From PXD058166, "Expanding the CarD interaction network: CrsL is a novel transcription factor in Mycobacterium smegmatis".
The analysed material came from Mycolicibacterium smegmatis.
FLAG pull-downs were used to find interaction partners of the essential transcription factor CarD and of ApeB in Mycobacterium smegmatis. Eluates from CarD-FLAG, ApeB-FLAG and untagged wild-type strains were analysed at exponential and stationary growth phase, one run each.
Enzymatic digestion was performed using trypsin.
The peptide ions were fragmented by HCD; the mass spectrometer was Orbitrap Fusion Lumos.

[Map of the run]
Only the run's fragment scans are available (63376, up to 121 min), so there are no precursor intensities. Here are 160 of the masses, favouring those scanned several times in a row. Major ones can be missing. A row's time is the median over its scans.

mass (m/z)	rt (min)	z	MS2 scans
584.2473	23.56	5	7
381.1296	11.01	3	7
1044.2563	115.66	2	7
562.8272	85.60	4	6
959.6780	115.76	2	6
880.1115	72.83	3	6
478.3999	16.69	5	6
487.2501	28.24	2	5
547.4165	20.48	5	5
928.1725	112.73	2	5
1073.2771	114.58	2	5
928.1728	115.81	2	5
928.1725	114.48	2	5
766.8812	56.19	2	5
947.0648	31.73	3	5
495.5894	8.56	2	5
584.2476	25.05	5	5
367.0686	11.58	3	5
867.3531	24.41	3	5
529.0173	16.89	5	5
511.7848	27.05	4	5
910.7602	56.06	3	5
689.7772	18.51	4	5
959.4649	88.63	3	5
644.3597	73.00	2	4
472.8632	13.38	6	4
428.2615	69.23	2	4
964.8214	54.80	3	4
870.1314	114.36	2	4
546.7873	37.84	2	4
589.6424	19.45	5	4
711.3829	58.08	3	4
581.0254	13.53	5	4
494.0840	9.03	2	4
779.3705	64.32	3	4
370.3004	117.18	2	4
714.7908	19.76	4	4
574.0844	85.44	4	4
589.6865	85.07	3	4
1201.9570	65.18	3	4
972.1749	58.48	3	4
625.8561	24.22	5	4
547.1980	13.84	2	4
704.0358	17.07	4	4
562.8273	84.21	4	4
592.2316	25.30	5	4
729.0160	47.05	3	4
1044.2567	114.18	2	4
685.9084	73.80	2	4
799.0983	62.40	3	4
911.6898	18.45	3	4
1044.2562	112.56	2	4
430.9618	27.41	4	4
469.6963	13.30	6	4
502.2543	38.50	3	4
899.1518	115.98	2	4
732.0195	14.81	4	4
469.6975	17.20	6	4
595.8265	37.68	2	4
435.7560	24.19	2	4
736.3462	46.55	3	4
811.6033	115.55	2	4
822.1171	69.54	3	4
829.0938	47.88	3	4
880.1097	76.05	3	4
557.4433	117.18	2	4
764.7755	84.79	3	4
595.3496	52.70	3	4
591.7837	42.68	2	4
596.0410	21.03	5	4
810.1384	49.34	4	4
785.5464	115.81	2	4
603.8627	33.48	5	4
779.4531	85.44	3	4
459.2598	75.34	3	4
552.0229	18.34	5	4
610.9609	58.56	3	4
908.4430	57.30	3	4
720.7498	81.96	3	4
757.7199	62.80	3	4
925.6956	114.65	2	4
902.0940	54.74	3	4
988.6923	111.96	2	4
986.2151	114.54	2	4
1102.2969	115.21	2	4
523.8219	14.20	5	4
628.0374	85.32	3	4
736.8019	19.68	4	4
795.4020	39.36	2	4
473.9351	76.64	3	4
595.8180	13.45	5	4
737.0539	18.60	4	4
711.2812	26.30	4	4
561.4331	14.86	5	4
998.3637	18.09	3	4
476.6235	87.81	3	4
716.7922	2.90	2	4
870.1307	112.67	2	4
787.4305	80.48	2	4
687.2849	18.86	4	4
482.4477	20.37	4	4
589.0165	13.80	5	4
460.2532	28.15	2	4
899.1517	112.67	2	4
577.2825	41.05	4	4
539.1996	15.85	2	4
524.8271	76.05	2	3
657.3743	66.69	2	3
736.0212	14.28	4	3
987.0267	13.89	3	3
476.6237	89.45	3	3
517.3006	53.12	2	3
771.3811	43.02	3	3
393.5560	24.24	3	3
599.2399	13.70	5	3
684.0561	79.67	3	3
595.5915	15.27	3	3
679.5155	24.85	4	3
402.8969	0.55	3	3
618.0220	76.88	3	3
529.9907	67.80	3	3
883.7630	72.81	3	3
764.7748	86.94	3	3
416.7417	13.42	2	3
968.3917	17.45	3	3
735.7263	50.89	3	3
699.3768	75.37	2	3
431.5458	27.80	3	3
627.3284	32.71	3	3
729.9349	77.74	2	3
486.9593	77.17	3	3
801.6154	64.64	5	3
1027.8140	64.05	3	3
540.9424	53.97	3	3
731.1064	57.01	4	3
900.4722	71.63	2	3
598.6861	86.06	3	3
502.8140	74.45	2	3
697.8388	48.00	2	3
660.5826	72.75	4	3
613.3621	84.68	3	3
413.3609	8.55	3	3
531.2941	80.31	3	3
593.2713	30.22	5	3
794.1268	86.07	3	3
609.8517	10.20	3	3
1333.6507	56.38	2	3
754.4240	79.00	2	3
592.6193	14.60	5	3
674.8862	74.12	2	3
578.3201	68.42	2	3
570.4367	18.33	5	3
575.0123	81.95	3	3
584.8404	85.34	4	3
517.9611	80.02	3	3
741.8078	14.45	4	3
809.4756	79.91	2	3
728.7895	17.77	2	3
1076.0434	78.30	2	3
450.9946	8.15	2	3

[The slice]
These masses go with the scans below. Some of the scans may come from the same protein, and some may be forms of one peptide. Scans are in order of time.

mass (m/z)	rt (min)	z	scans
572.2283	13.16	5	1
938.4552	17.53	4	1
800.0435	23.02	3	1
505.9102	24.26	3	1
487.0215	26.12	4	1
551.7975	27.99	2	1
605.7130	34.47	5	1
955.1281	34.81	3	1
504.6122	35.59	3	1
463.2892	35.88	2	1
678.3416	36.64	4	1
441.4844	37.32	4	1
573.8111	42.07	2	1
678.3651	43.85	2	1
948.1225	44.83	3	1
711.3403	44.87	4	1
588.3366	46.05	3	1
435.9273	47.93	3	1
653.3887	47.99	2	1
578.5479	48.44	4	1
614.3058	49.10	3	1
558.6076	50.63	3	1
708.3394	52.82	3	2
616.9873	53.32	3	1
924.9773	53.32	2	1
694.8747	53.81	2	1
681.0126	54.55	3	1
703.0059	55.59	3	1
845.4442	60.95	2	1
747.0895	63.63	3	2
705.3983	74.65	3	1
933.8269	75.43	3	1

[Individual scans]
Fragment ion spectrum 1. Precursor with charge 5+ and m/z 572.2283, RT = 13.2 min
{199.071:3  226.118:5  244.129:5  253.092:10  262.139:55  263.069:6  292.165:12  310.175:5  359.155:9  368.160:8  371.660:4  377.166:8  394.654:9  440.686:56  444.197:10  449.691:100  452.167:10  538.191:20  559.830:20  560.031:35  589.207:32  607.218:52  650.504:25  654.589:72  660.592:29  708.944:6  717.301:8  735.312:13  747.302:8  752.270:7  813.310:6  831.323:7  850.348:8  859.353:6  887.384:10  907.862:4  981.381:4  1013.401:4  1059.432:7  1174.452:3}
What each peak is: no assignments
Interpretation: unknown

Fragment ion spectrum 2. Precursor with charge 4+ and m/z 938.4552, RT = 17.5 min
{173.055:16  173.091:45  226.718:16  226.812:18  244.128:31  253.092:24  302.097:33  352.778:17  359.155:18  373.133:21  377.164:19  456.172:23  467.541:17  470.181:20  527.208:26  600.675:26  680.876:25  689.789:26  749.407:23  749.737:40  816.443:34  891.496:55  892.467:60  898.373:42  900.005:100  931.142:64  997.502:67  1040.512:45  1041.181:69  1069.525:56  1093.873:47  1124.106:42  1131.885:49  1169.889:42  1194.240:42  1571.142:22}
What each peak is: DG internal = 173.055, b2 = 173.091, b3 = 244.128, ADD internal = 302.097, b4 = 359.155, AADD internal = 373.133, b5-H2O = 456.172, b6-H2O = 527.208, y14++ = 680.876, y24+++ = 749.407, y24+++ isotope = 749.737, y19-NH3++ = 891.496, y29+++ = 892.467, y19++ = 900.005, y32+++ = 997.502, y33+++ = 1040.512, y34+++ = 1069.525, y37+++ = 1169.889
Interpretation: TAADDASEEADGGDTVTASSTPAAAKPAPGARPARPSGAR, 90%
Source protein: Protein-export membrane protein SecF (secF, I7G111)

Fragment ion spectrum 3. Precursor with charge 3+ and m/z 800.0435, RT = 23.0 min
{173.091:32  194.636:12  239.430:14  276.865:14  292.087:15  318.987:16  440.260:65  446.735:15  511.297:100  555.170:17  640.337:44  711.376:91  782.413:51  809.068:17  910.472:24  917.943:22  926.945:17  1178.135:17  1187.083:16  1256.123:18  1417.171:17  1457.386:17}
What each peak is: b2 = 173.091, y4 = 440.260, y9-H2O++ = 446.735, y5 = 511.297, y6 = 640.337, y7 = 711.376, y8 = 782.413, y9 = 910.472
Interpretation: TAEASSPATADAQTGEQAAEAPAPR, 90%
Source protein: Transcription termination factor Rho (rho, I7G6F1)

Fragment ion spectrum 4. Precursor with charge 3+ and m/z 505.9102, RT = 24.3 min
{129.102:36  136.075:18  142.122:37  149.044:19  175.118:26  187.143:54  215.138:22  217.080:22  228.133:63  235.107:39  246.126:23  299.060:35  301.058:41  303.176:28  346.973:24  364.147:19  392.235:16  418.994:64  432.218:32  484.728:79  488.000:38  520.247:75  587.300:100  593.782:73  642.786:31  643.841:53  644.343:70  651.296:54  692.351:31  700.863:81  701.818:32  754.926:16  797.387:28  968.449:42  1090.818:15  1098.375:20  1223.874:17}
What each peak is: y1 = 175.118, a2 = 187.143, b2 = 215.138, y3 = 303.176, TDF internal = 364.147, y4 = 432.218, y9++ = 484.728, y10++ = 520.247, y11++ = 593.782, y12++ = 651.296, y13++ = 701.818, y7 = 797.387, y9 = 968.449
Interpretation: ITDFAGNDHLEAGR, 99%
Source protein: Glutamine--fructose-6-phosphate aminotransferase [isomerizing] (glmS, O68956)

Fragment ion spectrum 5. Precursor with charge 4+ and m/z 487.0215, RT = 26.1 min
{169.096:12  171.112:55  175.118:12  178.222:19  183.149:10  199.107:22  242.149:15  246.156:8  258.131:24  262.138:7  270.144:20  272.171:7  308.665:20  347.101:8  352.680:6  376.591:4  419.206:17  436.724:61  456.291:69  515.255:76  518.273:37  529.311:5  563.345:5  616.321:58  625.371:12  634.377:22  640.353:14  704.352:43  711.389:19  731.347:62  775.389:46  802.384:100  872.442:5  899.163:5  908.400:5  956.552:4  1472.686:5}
What each peak is: y1 = 175.118, y4++ = 258.131, y4 = 515.255, b9++ = 529.311, b11-H2O++ = 625.371, b11++ = 634.377, b5-H2O = 640.353
Interpretation: KRPEFGKLTPLYPNER, 90%
Source protein: Transcription termination factor Rho (rho, I7G6F1)
Likely co-fragmented peptide: GLADC(cam)PLAR, 2+, precursor 486.75. Ions: b2 = 171.112, b3 = 242.149, y2 = 246.156, y4 = 456.291, y5 = 616.321, y6 = 731.347, y7 = 802.384

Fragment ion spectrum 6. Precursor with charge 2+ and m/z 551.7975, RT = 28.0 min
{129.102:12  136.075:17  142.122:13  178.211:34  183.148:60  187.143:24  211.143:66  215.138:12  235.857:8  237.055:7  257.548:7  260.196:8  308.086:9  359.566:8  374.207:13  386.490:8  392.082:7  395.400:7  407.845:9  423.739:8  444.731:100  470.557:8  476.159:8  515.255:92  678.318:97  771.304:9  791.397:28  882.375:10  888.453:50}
What each peak is: immonium Y = 136.075, PL-CO internal = 183.148, a2 = 187.143, PL internal = 211.143, b2 = 215.138, PLY internal = 374.207, y7++ = 444.731, y4 = 515.255, y5 = 678.318, y6 = 791.397, y7 = 888.453
Interpretation: LTPLYPNER, 99%
Source protein: Transcription termination factor Rho (rho, I7G6F1)

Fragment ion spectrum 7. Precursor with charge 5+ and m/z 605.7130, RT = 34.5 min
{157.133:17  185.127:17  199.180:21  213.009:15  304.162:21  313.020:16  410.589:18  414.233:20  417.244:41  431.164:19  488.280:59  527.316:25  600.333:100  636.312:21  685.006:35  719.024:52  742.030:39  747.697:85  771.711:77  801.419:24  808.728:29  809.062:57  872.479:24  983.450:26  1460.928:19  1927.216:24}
What each peak is: IA-CO internal = 157.133, IA internal = 185.127, y2 = 304.162, VKGE internal = 414.233, y3 = 417.244, y4 = 488.280, b6 = 600.333, y18+++ = 685.006, b21+++ = 742.030, y20+++ = 747.697, b23+++ = 808.728, b23+++ isotope = 809.062, y8 = 872.479
Interpretation: SVKGEVIASTFDRPPSDHTQAAELAIER, 90%
Source protein: Transcription termination factor Rho (rho, I7G6F1)

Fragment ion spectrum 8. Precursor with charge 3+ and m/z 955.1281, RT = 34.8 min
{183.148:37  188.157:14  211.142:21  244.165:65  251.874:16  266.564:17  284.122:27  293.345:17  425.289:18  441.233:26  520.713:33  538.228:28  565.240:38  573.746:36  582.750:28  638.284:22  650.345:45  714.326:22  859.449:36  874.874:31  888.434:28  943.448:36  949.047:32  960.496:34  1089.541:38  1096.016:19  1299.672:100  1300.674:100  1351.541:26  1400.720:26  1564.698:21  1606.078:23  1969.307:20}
What each peak is: PI-CO internal = 183.148, PI internal = 211.142, y2 = 244.165, TPIE internal = 441.233, b10-H2O++ = 538.228, b11-H2O++ = 573.746, b11++ = 582.750, y13++ = 650.345, y9 = 859.449, y10 = 960.496, y11 = 1089.541, y13 = 1299.672, y13 isotope = 1300.674, y14 = 1400.720, b15 = 1564.698
Interpretation: QTKDDDTTSTAVEATPIETSADSAALPK, 90%
Source protein: Protein-export membrane protein SecF (secF, I7G111)

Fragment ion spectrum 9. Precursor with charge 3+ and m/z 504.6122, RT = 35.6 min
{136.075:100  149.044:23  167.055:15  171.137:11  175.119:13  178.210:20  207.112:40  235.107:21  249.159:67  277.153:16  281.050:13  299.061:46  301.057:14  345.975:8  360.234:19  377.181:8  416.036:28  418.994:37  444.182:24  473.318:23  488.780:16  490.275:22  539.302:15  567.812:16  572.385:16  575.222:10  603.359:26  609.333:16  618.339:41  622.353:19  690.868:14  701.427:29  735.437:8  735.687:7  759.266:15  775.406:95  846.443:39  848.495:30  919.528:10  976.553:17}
What each peak is: immonium Y = 136.075, y1 = 175.119, a2 = 249.159, b2 = 277.153, y3 = 360.234, TGAF internal = 377.181, y4 = 473.318, y9++ = 488.780, y10++ = 539.302, y11++ = 567.812, y5 = 572.385, y12-H2O++ = 609.333, y12++ = 618.339, y13-H2O++ = 690.868, y6 = 701.427, y7 = 848.495, y8 = 919.528, y9 = 976.553
Interpretation: LYTGTGAFEVIGKR, 99%
Source protein: Protein-export membrane protein SecF (secF, I7G111)
Likely co-fragmented peptide: YAGDLAFPR, 2+, precursor 505.26. Ions: b2 = 235.107, y4 = 490.275, y5 = 603.359, y7 = 775.406, y8 = 846.443

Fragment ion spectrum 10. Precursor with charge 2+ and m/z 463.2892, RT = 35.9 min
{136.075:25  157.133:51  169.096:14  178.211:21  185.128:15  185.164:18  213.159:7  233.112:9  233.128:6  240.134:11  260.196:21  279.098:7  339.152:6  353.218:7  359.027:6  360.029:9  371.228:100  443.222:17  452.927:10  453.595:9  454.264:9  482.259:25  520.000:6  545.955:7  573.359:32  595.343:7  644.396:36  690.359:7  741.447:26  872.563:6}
What each peak is: a2 = 157.133, PA internal = 169.096, b2 = 185.128, PAA internal = 240.134, y2 = 260.196, b4 = 353.218, y7++ = 371.228, PAALE internal = 482.259, y5 = 573.359, PAALEI internal = 595.343, y6 = 644.396, y7 = 741.447
Interpretation: AIPAALEIK, 99%
Source protein: NAD dependent epimerase/dehydratase (MSMEI_4183, I7FGV5)

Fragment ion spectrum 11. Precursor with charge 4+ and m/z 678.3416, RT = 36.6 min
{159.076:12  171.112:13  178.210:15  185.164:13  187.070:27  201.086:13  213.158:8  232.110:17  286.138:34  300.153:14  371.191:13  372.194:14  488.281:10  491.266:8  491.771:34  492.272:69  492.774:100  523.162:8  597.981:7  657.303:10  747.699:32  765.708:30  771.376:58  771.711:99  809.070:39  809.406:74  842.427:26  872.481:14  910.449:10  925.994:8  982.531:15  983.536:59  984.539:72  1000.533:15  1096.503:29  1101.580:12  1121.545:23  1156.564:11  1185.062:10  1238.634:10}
Against scan 7, this peptide measures about 314.19 Da lighter. Shared peaks include that scan's y4, y8 and y20+++. Shifted by that mass: that scan's b6 to 286.138 (b3 here).
What each peak is: a2 = 159.076, b2 = 187.070, b3 = 286.138, y4 = 488.281, y9-H2O++ = 491.771, y20+++ = 747.699, y21+++ = 771.376, y21+++ isotope = 771.711, y22+++ = 809.070, y22+++ isotope = 809.406, y8 = 872.481, y9-H2O = 982.531, y9 = 1000.533, y10 = 1101.580, y21++ = 1156.564, y11 = 1238.634
Interpretation: GEVIASTFDRPPSDHTQAAELAIER, 90%
Source protein: Transcription termination factor Rho (rho, I7G6F1)

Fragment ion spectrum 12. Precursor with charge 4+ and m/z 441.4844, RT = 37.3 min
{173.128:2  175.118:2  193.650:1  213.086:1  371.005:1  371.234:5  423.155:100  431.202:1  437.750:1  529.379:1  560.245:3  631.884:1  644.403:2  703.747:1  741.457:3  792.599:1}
What each peak is: y1 = 175.118, y6++ = 371.234, b3-H2O = 431.202, y4 = 529.379, b4-H2O = 560.245, y5 = 644.403, y6 = 741.457
Interpretation: EYRELEAMPDLIKR, 90%
Source protein: Glutamine--fructose-6-phosphate aminotransferase [isomerizing] (glmS, O68956)

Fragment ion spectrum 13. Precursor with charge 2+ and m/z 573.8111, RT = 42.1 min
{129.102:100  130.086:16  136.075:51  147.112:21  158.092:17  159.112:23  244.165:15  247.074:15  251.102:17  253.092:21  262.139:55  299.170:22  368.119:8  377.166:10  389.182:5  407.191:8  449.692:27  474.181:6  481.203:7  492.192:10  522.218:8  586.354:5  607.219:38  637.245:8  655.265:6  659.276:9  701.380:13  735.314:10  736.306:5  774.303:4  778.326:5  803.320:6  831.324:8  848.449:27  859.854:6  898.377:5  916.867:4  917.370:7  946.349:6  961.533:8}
What each peak is: y1-H2O = 129.102, y1-NH3 = 130.086, y1 = 147.112, a2 = 158.092, y2 = 244.165, b3 = 299.170, y5 = 586.354, y6 = 701.380, y7 = 848.449, y8 = 961.533
Interpretation: NALFDTLQPK, 99%
Source protein: Protein-export membrane protein SecF (secF, I7G111)

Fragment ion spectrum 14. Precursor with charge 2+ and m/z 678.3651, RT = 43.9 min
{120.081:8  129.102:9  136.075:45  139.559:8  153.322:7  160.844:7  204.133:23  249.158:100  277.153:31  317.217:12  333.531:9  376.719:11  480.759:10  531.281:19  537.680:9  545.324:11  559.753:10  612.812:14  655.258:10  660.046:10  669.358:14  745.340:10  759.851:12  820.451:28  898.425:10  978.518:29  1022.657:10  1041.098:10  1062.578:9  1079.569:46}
Against scan 9, this peptide measures about 156.10 Da lighter. The peaks in common include scan 9's b2. Shifted by that mass: scan 9's y3 to 204.133 (y2 here), y4 to 317.217 (y3 here), y6 to 545.324 (y5 here), y9 to 820.451 (y8 here).
What each peak is: immonium F = 120.081, y1-H2O = 129.102, immonium Y = 136.075, y2 = 204.133, a2 = 249.158, b2 = 277.153, y3 = 317.217, y10-H2O++ = 480.759, y11-H2O++ = 531.281, y5 = 545.324, y12-H2O++ = 612.812, p-H2O++ = 669.358, y8 = 820.451, y10 = 978.518, y11 = 1079.569
Interpretation: LYTGTGAFEVIGK, 99%
Source protein: Protein-export membrane protein SecF (secF, I7G111)

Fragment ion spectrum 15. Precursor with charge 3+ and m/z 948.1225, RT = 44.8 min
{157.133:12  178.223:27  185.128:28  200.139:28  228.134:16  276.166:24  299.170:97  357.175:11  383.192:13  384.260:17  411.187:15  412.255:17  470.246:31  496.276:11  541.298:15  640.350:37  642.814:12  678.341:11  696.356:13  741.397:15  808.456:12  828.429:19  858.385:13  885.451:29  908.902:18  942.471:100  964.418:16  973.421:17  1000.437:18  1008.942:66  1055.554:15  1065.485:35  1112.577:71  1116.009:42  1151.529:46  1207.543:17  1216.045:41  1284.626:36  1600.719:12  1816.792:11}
What each peak is: a2 = 157.133, b2 = 185.128, NL-CO internal = 200.139, NL internal = 228.134, y2 = 276.166, b3 = 299.170, NLE internal = 357.175, a4 = 384.260, b4 = 412.255, y4 = 470.246, b5 = 541.298, y6 = 640.350, y14++ = 642.814, b7-NH3 = 696.356, y7 = 741.397, b8-H2O = 808.456, y8 = 828.429, y18++ = 858.385, y9 = 885.451, y19++ = 908.902, y10 = 942.471, y20-H2O++ = 964.418, y20++ = 973.421, y21-NH3++ = 1000.437, y21++ = 1008.942, y11 = 1055.554, y22++ = 1065.485, y12 = 1112.577, y23++ = 1116.009, y24++ = 1151.529, y25-NH3++ = 1207.543, y25++ = 1216.045, y14 = 1284.626, y17 = 1600.719, y19 = 1816.792
Interpretation: LANLEATLAETDSNDGDGLGGSTGLGHTR, 99%
Source protein: Glutamine--fructose-6-phosphate aminotransferase [isomerizing] (glmS, O68956)

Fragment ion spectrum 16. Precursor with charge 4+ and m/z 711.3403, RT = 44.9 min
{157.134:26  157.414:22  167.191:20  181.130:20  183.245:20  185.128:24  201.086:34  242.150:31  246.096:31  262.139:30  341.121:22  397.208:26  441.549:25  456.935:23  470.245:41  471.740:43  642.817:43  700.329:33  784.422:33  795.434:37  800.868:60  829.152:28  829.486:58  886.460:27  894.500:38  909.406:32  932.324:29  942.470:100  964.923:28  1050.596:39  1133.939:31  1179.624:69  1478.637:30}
The same neutral mass as scan 15, at another charge and at about the same time. Recurring here: that scan's b2, y4, y10 and y14++.
What each peak is: a2 = 157.134, b2 = 185.128, y4 = 470.245, y10++ = 471.740, y14++ = 642.817, y15++ = 700.329, y17++ = 800.868, y10 = 942.470
Interpretation: LANLEATLAETDSNDGDGLGGSTGLGHTR, 60%; or something else, 40%
Source protein: Glutamine--fructose-6-phosphate aminotransferase [isomerizing] (glmS, O68956), if the peptide is right

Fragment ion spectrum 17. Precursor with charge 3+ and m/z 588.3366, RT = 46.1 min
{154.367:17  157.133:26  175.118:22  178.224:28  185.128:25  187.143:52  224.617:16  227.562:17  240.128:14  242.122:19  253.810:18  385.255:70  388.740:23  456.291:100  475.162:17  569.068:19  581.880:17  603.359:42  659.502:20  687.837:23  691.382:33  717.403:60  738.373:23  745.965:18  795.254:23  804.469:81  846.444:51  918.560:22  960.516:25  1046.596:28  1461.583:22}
What each peak is: a2 = 157.133, y1 = 175.118, b2 = 185.128, y3 = 385.255, y4 = 456.291, y5 = 603.359, b7 = 691.382, y6 = 717.403, b8 = 804.469, y7 = 846.444, b10 = 1046.596
Interpretation: IAVVHNGIIENFAPLR, 99%
Source protein: Glutamine--fructose-6-phosphate aminotransferase [isomerizing] (glmS, O68956)

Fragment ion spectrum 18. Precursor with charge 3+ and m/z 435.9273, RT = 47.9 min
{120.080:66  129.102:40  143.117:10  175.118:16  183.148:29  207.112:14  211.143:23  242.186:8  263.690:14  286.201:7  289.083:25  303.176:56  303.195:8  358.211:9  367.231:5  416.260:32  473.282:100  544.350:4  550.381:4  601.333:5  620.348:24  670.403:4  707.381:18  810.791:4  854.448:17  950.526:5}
What each peak is: immonium F = 120.080, y1 = 175.118, PL-CO internal = 183.148, PL internal = 211.143, b2 = 242.186, y3 = 303.176, PLF internal = 358.211, y4 = 416.260, y5 = 473.282, y6 = 620.348, y7 = 707.381, y8 = 854.448
Interpretation: LKPLFSFGLGAR, 99%
Source protein: NAD dependent epimerase/dehydratase (MSMEI_4183, I7FGV5)

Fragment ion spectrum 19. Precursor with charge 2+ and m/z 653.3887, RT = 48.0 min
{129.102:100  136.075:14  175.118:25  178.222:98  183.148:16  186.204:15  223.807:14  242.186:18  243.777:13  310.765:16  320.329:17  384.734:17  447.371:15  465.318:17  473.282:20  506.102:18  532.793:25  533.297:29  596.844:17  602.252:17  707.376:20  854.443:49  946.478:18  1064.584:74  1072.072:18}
Same neutral mass as scan 18, in a different charge state and at about the same time. Recurring here: scan 18's b2, y1, y5, y7 and y8.
What each peak is: y1 = 175.118, b2 = 242.186, y5 = 473.282, y10++ = 532.793, y10++ isotope = 533.297, y11++ = 596.844, y7 = 707.376, y8 = 854.443, y10 = 1064.584
Interpretation: LKPLFSFGLGAR, 99%
Source protein: NAD dependent epimerase/dehydratase (MSMEI_4183, I7FGV5)

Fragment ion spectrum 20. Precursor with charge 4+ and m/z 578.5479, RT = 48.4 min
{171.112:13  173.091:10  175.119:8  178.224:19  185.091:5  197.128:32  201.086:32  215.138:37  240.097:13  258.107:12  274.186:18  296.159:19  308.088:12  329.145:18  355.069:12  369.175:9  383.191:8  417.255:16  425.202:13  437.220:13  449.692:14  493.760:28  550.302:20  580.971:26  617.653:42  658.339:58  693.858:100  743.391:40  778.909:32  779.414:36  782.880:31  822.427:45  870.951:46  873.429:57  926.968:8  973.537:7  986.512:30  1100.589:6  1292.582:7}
What each peak is: AV internal = 171.112, AE-CO internal = 173.091, y1 = 175.119, PS internal = 185.091, AE internal = 201.086, a2 = 215.138, EQ-H2O internal = 240.097, EQ internal = 258.107, b3-H2O = 296.159, AEQ internal = 329.145, y3 = 417.255, b4-H2O = 425.202, y7++ = 437.220, y8++ = 493.760, y9++ = 550.302, y16+++ = 580.971, y11++ = 658.339, y12++ = 693.858, y13++ = 743.391, y14++ = 778.909, y14++ isotope = 779.414, y15++ = 822.427, y16++ = 870.951, y7 = 873.429, y8 = 986.512
Interpretation: EIAEQPSAVADTLLGHFDKNR, 99%
Source protein: Glutamine--fructose-6-phosphate aminotransferase [isomerizing] (glmS, O68956)

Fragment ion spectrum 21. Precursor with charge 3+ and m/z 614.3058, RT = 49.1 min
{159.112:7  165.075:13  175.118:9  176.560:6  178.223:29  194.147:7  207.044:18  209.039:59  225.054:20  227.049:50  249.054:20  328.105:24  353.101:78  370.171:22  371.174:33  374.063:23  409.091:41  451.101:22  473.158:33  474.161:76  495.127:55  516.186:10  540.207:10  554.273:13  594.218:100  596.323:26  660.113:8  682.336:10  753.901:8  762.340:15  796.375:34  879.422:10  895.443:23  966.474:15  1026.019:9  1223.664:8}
What each peak is: y1 = 175.118, y4 = 554.273, y5 = 682.336, b7 = 762.340, y6 = 796.375, y7 = 895.443, y8 = 966.474
Interpretation: TFAEQANLAVNQTFMR, 90%
Source protein: Protein-export membrane protein SecF (secF, I7G111)

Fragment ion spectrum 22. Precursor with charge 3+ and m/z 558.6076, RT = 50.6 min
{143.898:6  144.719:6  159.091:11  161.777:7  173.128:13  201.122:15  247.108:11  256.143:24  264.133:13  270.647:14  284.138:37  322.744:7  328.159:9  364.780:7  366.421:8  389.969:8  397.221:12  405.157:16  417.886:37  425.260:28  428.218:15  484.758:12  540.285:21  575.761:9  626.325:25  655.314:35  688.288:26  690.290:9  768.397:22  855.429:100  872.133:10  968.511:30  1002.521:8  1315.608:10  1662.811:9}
What each peak is: immonium W = 159.091, IS-CO internal = 173.128, IS internal = 201.122, PW-CO internal = 256.143, a2 = 264.133, y4++ = 270.647, PW internal = 284.138, y5++ = 328.159, PWI internal = 397.221, b3-H2O = 405.157, y10+++ = 417.886, y3 = 425.260, y7++ = 428.218, y8++ = 484.758, y4 = 540.285, y10++ = 626.325, y5 = 655.314, b5-H2O = 688.288, y6 = 768.397, y7 = 855.429, y8 = 968.511
Interpretation: QYMPWISLDDHIR, 99%
Source protein: NAD dependent epimerase/dehydratase (MSMEI_4183, I7FGV5)

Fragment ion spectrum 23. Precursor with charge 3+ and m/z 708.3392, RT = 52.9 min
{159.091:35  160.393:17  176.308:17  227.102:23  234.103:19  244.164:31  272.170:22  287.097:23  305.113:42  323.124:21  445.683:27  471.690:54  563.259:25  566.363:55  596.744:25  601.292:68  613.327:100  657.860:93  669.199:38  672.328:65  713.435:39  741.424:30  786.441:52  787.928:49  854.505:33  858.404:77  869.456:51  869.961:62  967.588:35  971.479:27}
What each peak is: immonium W = 159.091, y2 = 272.170, b8++ = 471.690, y5 = 601.292, y6 = 672.328, y7 = 858.404
Interpretation: M(ox)SDPWTHAPILWAAEEPR, 90%
Source protein: Uncharacterized protein (MSMEI_4576, I7FQK8)

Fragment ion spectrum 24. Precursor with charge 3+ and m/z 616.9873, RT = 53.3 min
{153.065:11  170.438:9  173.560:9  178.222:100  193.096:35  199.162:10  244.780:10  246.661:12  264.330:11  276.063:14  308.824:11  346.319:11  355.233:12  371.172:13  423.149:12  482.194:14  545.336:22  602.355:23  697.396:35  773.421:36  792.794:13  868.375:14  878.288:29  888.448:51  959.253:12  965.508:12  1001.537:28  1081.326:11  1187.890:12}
What each peak is: a2 = 193.096, GIAL internal = 355.233, b4 = 423.149, y5 = 545.336, y6 = 602.355, y8 = 773.421, y9 = 888.448, y10 = 1001.537
Interpretation: GYDSAGIALIDGNGGLTVR, 90%
Source protein: Glutamine--fructose-6-phosphate aminotransferase [isomerizing] (glmS, O68956)

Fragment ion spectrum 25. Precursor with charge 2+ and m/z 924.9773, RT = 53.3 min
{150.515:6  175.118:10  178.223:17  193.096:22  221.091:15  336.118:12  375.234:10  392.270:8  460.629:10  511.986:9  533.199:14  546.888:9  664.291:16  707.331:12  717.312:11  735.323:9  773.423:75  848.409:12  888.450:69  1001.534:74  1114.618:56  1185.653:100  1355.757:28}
The same neutral mass as scan 24, at another charge and at about the same time. The peaks in common include that scan's y8, y9 and y10.
What each peak is: y1 = 175.118, a2 = 193.096, b2 = 221.091, b3 = 336.118, y3 = 375.234, b6-H2O = 533.199, b7 = 664.291, a8 = 707.331, b8-H2O = 717.312, b8 = 735.323, y8 = 773.423, b9 = 848.409, y9 = 888.450, y10 = 1001.534, y11 = 1114.618, y12 = 1185.653, y14 = 1355.757
Interpretation: GYDSAGIALIDGNGGLTVR, 99%
Source protein: Glutamine--fructose-6-phosphate aminotransferase [isomerizing] (glmS, O68956)

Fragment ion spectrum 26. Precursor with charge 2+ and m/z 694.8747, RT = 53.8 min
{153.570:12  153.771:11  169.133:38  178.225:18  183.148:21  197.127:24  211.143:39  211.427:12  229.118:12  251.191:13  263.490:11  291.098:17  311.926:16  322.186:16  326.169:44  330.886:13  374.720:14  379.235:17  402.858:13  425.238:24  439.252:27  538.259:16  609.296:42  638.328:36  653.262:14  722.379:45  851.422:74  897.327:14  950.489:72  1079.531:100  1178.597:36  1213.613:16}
What each peak is: PV-CO internal = 169.133, a2 = 183.148, PV internal = 197.127, b2 = 211.143, VE internal = 229.118, y2 = 322.186, PVE internal = 326.169, PVEV internal = 425.238, b4 = 439.252, y4 = 538.259, y5 = 609.296, y11++ = 638.328, y6 = 722.379, y7 = 851.422, y8 = 950.489, y9 = 1079.531, y10 = 1178.597
Interpretation: LPVEVELASEFR, 99%
Source protein: Glutamine--fructose-6-phosphate aminotransferase [isomerizing] (glmS, O68956)

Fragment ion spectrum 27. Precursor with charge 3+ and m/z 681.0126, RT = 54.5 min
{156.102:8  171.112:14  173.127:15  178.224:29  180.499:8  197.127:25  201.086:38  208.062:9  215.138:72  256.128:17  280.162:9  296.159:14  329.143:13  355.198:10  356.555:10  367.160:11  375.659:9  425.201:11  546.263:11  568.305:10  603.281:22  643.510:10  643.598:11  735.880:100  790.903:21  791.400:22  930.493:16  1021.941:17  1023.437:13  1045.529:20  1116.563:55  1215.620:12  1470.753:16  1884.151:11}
What each peak is: AV internal = 171.112, AE internal = 201.086, a2 = 215.138, PSA internal = 256.128, b3-H2O = 296.159, AEQ internal = 329.143, PSAV internal = 355.198, b4-H2O = 425.201, y4 = 546.263, y5 = 603.281, y14++ = 735.880, y15-H2O++ = 790.903, y15-NH3++ = 791.400, y8 = 930.493, y9 = 1045.529, y10 = 1116.563, y11 = 1215.620, y14 = 1470.753
Interpretation: EIAEQPSAVADTLLGHFDK, 90%
Source protein: Glutamine--fructose-6-phosphate aminotransferase [isomerizing] (glmS, O68956)

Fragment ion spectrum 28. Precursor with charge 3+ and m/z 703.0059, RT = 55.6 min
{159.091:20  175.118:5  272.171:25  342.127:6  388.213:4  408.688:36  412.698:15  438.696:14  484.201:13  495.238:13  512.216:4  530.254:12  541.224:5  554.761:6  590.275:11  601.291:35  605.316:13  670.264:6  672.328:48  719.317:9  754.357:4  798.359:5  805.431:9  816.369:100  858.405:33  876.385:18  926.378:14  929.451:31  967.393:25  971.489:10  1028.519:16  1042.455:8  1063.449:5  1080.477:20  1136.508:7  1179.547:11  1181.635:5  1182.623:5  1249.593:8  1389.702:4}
Compared with scan 23, the neutral mass is about 16.00 Da lighter. Shared peaks include that scan's y2, y5, y6 and y7.
What each peak is: immonium W = 159.091, y1 = 175.118, y2 = 272.171, b9++ = 512.216, y4 = 530.254, y5 = 601.291, y6 = 672.328, y7 = 858.405, b8 = 926.378, y8 = 971.489, b10 = 1136.508, y10 = 1181.635, b11 = 1249.593
Interpretation: MSDPWTHAPILWAAEEPR, 99%
Source protein: Uncharacterized protein (MSMEI_4576, I7FQK8)

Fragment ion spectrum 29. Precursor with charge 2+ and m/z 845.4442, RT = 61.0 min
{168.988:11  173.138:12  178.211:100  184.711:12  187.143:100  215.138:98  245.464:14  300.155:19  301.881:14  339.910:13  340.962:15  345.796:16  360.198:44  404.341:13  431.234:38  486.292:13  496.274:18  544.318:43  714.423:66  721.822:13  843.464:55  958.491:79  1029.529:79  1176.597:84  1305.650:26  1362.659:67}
What each peak is: a2 = 187.143, b2 = 215.138, LGE internal = 300.155, y3 = 360.198, y4 = 431.234, b5-H2O = 496.274, y5 = 544.318, y7 = 714.423, y8 = 843.464, y9 = 958.491, y10 = 1029.529, y11 = 1176.597, y12 = 1305.650, y13 = 1362.659
Interpretation: TLLGEFADEGLLAGQR, 99%
Source protein: NAD dependent epimerase/dehydratase (MSMEI_4183, I7FGV5)

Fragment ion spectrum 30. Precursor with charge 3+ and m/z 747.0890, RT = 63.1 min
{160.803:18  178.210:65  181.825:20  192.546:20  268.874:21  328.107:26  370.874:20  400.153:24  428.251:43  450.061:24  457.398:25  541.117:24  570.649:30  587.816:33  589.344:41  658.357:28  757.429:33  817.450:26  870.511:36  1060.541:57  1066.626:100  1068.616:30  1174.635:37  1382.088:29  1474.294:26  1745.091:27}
What each peak is: y4 = 428.251, b6 = 589.344, y6 = 658.357, y7 = 757.429, b8 = 817.450, y8 = 870.511, b10 = 1060.541, y10 = 1066.626
Interpretation: HGPIALIDENLPVIVVMPSPK, 90%
Source protein: Glutamine--fructose-6-phosphate aminotransferase [isomerizing] (glmS, O68956)

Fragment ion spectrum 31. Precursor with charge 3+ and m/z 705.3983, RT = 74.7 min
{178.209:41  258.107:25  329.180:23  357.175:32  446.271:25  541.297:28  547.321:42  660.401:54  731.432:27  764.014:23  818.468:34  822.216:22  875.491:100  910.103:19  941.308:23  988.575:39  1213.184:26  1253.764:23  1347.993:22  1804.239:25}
What each peak is: b3 = 258.107, a4 = 329.180, b4 = 357.175, y4 = 446.271, b6 = 541.297, y5 = 547.321, y6 = 660.401, y7 = 731.432, y8 = 818.468, y9 = 875.491, y10 = 988.575
Interpretation: ADAVIAIAGSSGLIGSALTSALR, 90%
Source protein: NAD dependent epimerase/dehydratase (MSMEI_4183, I7FGV5)

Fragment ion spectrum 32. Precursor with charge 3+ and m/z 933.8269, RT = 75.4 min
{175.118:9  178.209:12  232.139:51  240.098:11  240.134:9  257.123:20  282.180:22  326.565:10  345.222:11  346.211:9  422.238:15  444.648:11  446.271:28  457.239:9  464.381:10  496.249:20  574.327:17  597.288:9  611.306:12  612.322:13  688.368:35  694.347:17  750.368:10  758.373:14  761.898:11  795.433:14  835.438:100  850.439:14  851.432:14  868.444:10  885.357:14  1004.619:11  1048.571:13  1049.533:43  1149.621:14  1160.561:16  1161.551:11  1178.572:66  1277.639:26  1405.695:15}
What each peak is: y1 = 175.118, y2 = 232.139, PAA internal = 240.134, QQ internal = 257.123, b3-H2O = 282.180, y3 = 345.222, y4 = 446.271, TVQQ internal = 457.239, PAAGAQ internal = 496.249, y5 = 574.327, y6 = 688.368, y12-H2O++ = 694.347, y13-H2O++ = 758.373, b9 = 795.433, y7 = 835.438, b12-H2O = 1048.571, y9 = 1049.533, b13-H2O = 1149.621, y10-H2O = 1160.561, y10-NH3 = 1161.551, y10 = 1178.572, y11 = 1277.639, y12 = 1405.695
Interpretation: VSLPAAGAQGTITVQQVEDVFNQTLGR, 90%
Source protein: Protein-export membrane protein SecF (secF, I7G111)

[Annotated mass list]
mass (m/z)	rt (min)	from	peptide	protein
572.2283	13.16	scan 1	unknown	-
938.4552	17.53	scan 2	TAADDASEEADGGDTVTASSTPAAAKPAPGARPARPSGAR	secF
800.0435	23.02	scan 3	TAEASSPATADAQTGEQAAEAPAPR	rho
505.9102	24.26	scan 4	ITDFAGNDHLEAGR	glmS
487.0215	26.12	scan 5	KRPEFGKLTPLYPNER	rho
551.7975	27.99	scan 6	LTPLYPNER	rho
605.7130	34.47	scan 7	SVKGEVIASTFDRPPSDHTQAAELAIER	rho
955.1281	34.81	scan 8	QTKDDDTTSTAVEATPIETSADSAALPK	secF
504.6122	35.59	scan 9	LYTGTGAFEVIGKR	secF
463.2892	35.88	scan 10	AIPAALEIK	NAD dependent epimerase/dehydratase (I7FGV5)
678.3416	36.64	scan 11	GEVIASTFDRPPSDHTQAAELAIER	rho
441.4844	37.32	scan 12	EYRELEAMPDLIKR	glmS
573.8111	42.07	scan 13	NALFDTLQPK	secF
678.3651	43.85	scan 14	LYTGTGAFEVIGK	secF
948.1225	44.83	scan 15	LANLEATLAETDSNDGDGLGGSTGLGHTR	glmS
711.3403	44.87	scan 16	LANLEATLAETDSNDGDGLGGSTGLGHTR (uncertain)	glmS, if the peptide is right
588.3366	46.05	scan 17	IAVVHNGIIENFAPLR	glmS
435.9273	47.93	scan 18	LKPLFSFGLGAR	NAD dependent epimerase/dehydratase (I7FGV5)
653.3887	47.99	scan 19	LKPLFSFGLGAR	NAD dependent epimerase/dehydratase (I7FGV5)
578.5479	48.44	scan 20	EIAEQPSAVADTLLGHFDKNR	glmS
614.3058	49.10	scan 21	TFAEQANLAVNQTFMR	secF
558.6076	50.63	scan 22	QYMPWISLDDHIR	NAD dependent epimerase/dehydratase (I7FGV5)
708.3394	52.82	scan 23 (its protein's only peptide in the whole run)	M(ox)SDPWTHAPILWAAEEPR	Uncharacterized protein (I7FQK8) (rests on one peptide)
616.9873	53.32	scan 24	GYDSAGIALIDGNGGLTVR	glmS
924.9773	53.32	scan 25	GYDSAGIALIDGNGGLTVR	glmS
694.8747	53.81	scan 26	LPVEVELASEFR	glmS
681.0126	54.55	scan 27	EIAEQPSAVADTLLGHFDK	glmS
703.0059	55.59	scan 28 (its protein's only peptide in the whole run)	MSDPWTHAPILWAAEEPR	Uncharacterized protein (I7FQK8) (rests on one peptide)
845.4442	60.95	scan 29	TLLGEFADEGLLAGQR	NAD dependent epimerase/dehydratase (I7FGV5)
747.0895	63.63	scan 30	HGPIALIDENLPVIVVMPSPK	glmS
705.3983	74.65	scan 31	ADAVIAIAGSSGLIGSALTSALR	NAD dependent epimerase/dehydratase (I7FGV5)
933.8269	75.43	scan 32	VSLPAAGAQGTITVQQVEDVFNQTLGR	secF

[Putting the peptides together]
- Scans 2, 8, 9, 13, 14, 21 and 32: 7 peptides of Protein-export membrane protein SecF (secF, I7G111). These scans cover residues 14-41, 48-61, 96-122, 155-164, 281-296 and 380-419 of its 431 residues.
- Scans 3, 5, 6, 7 and 11: 5 peptides of Transcription termination factor Rho (rho, I7G6F1). These scans cover residues 99-123, 390-405 and 480-507 of its 685 residues.
- Scans 4, 12, 15, 17, 20, 24, 25, 26, 27 and 30: 9 peptides of Glutamine--fructose-6-phosphate aminotransferase [isomerizing] (glmS, O68956). These scans cover residues 28-46, 52-80, 102-117, 233-246, 272-292, 336-347, 449-462 and 520-540 of its 628 residues. Scan 16 may belong here too.
- Scans 10, 18, 19, 22, 29 and 31: 5 peptides of NAD dependent epimerase/dehydratase (MSMEI_4183, I7FGV5). These scans cover residues 2-24, 176-187, 193-205 and 256-280 of its 302 residues.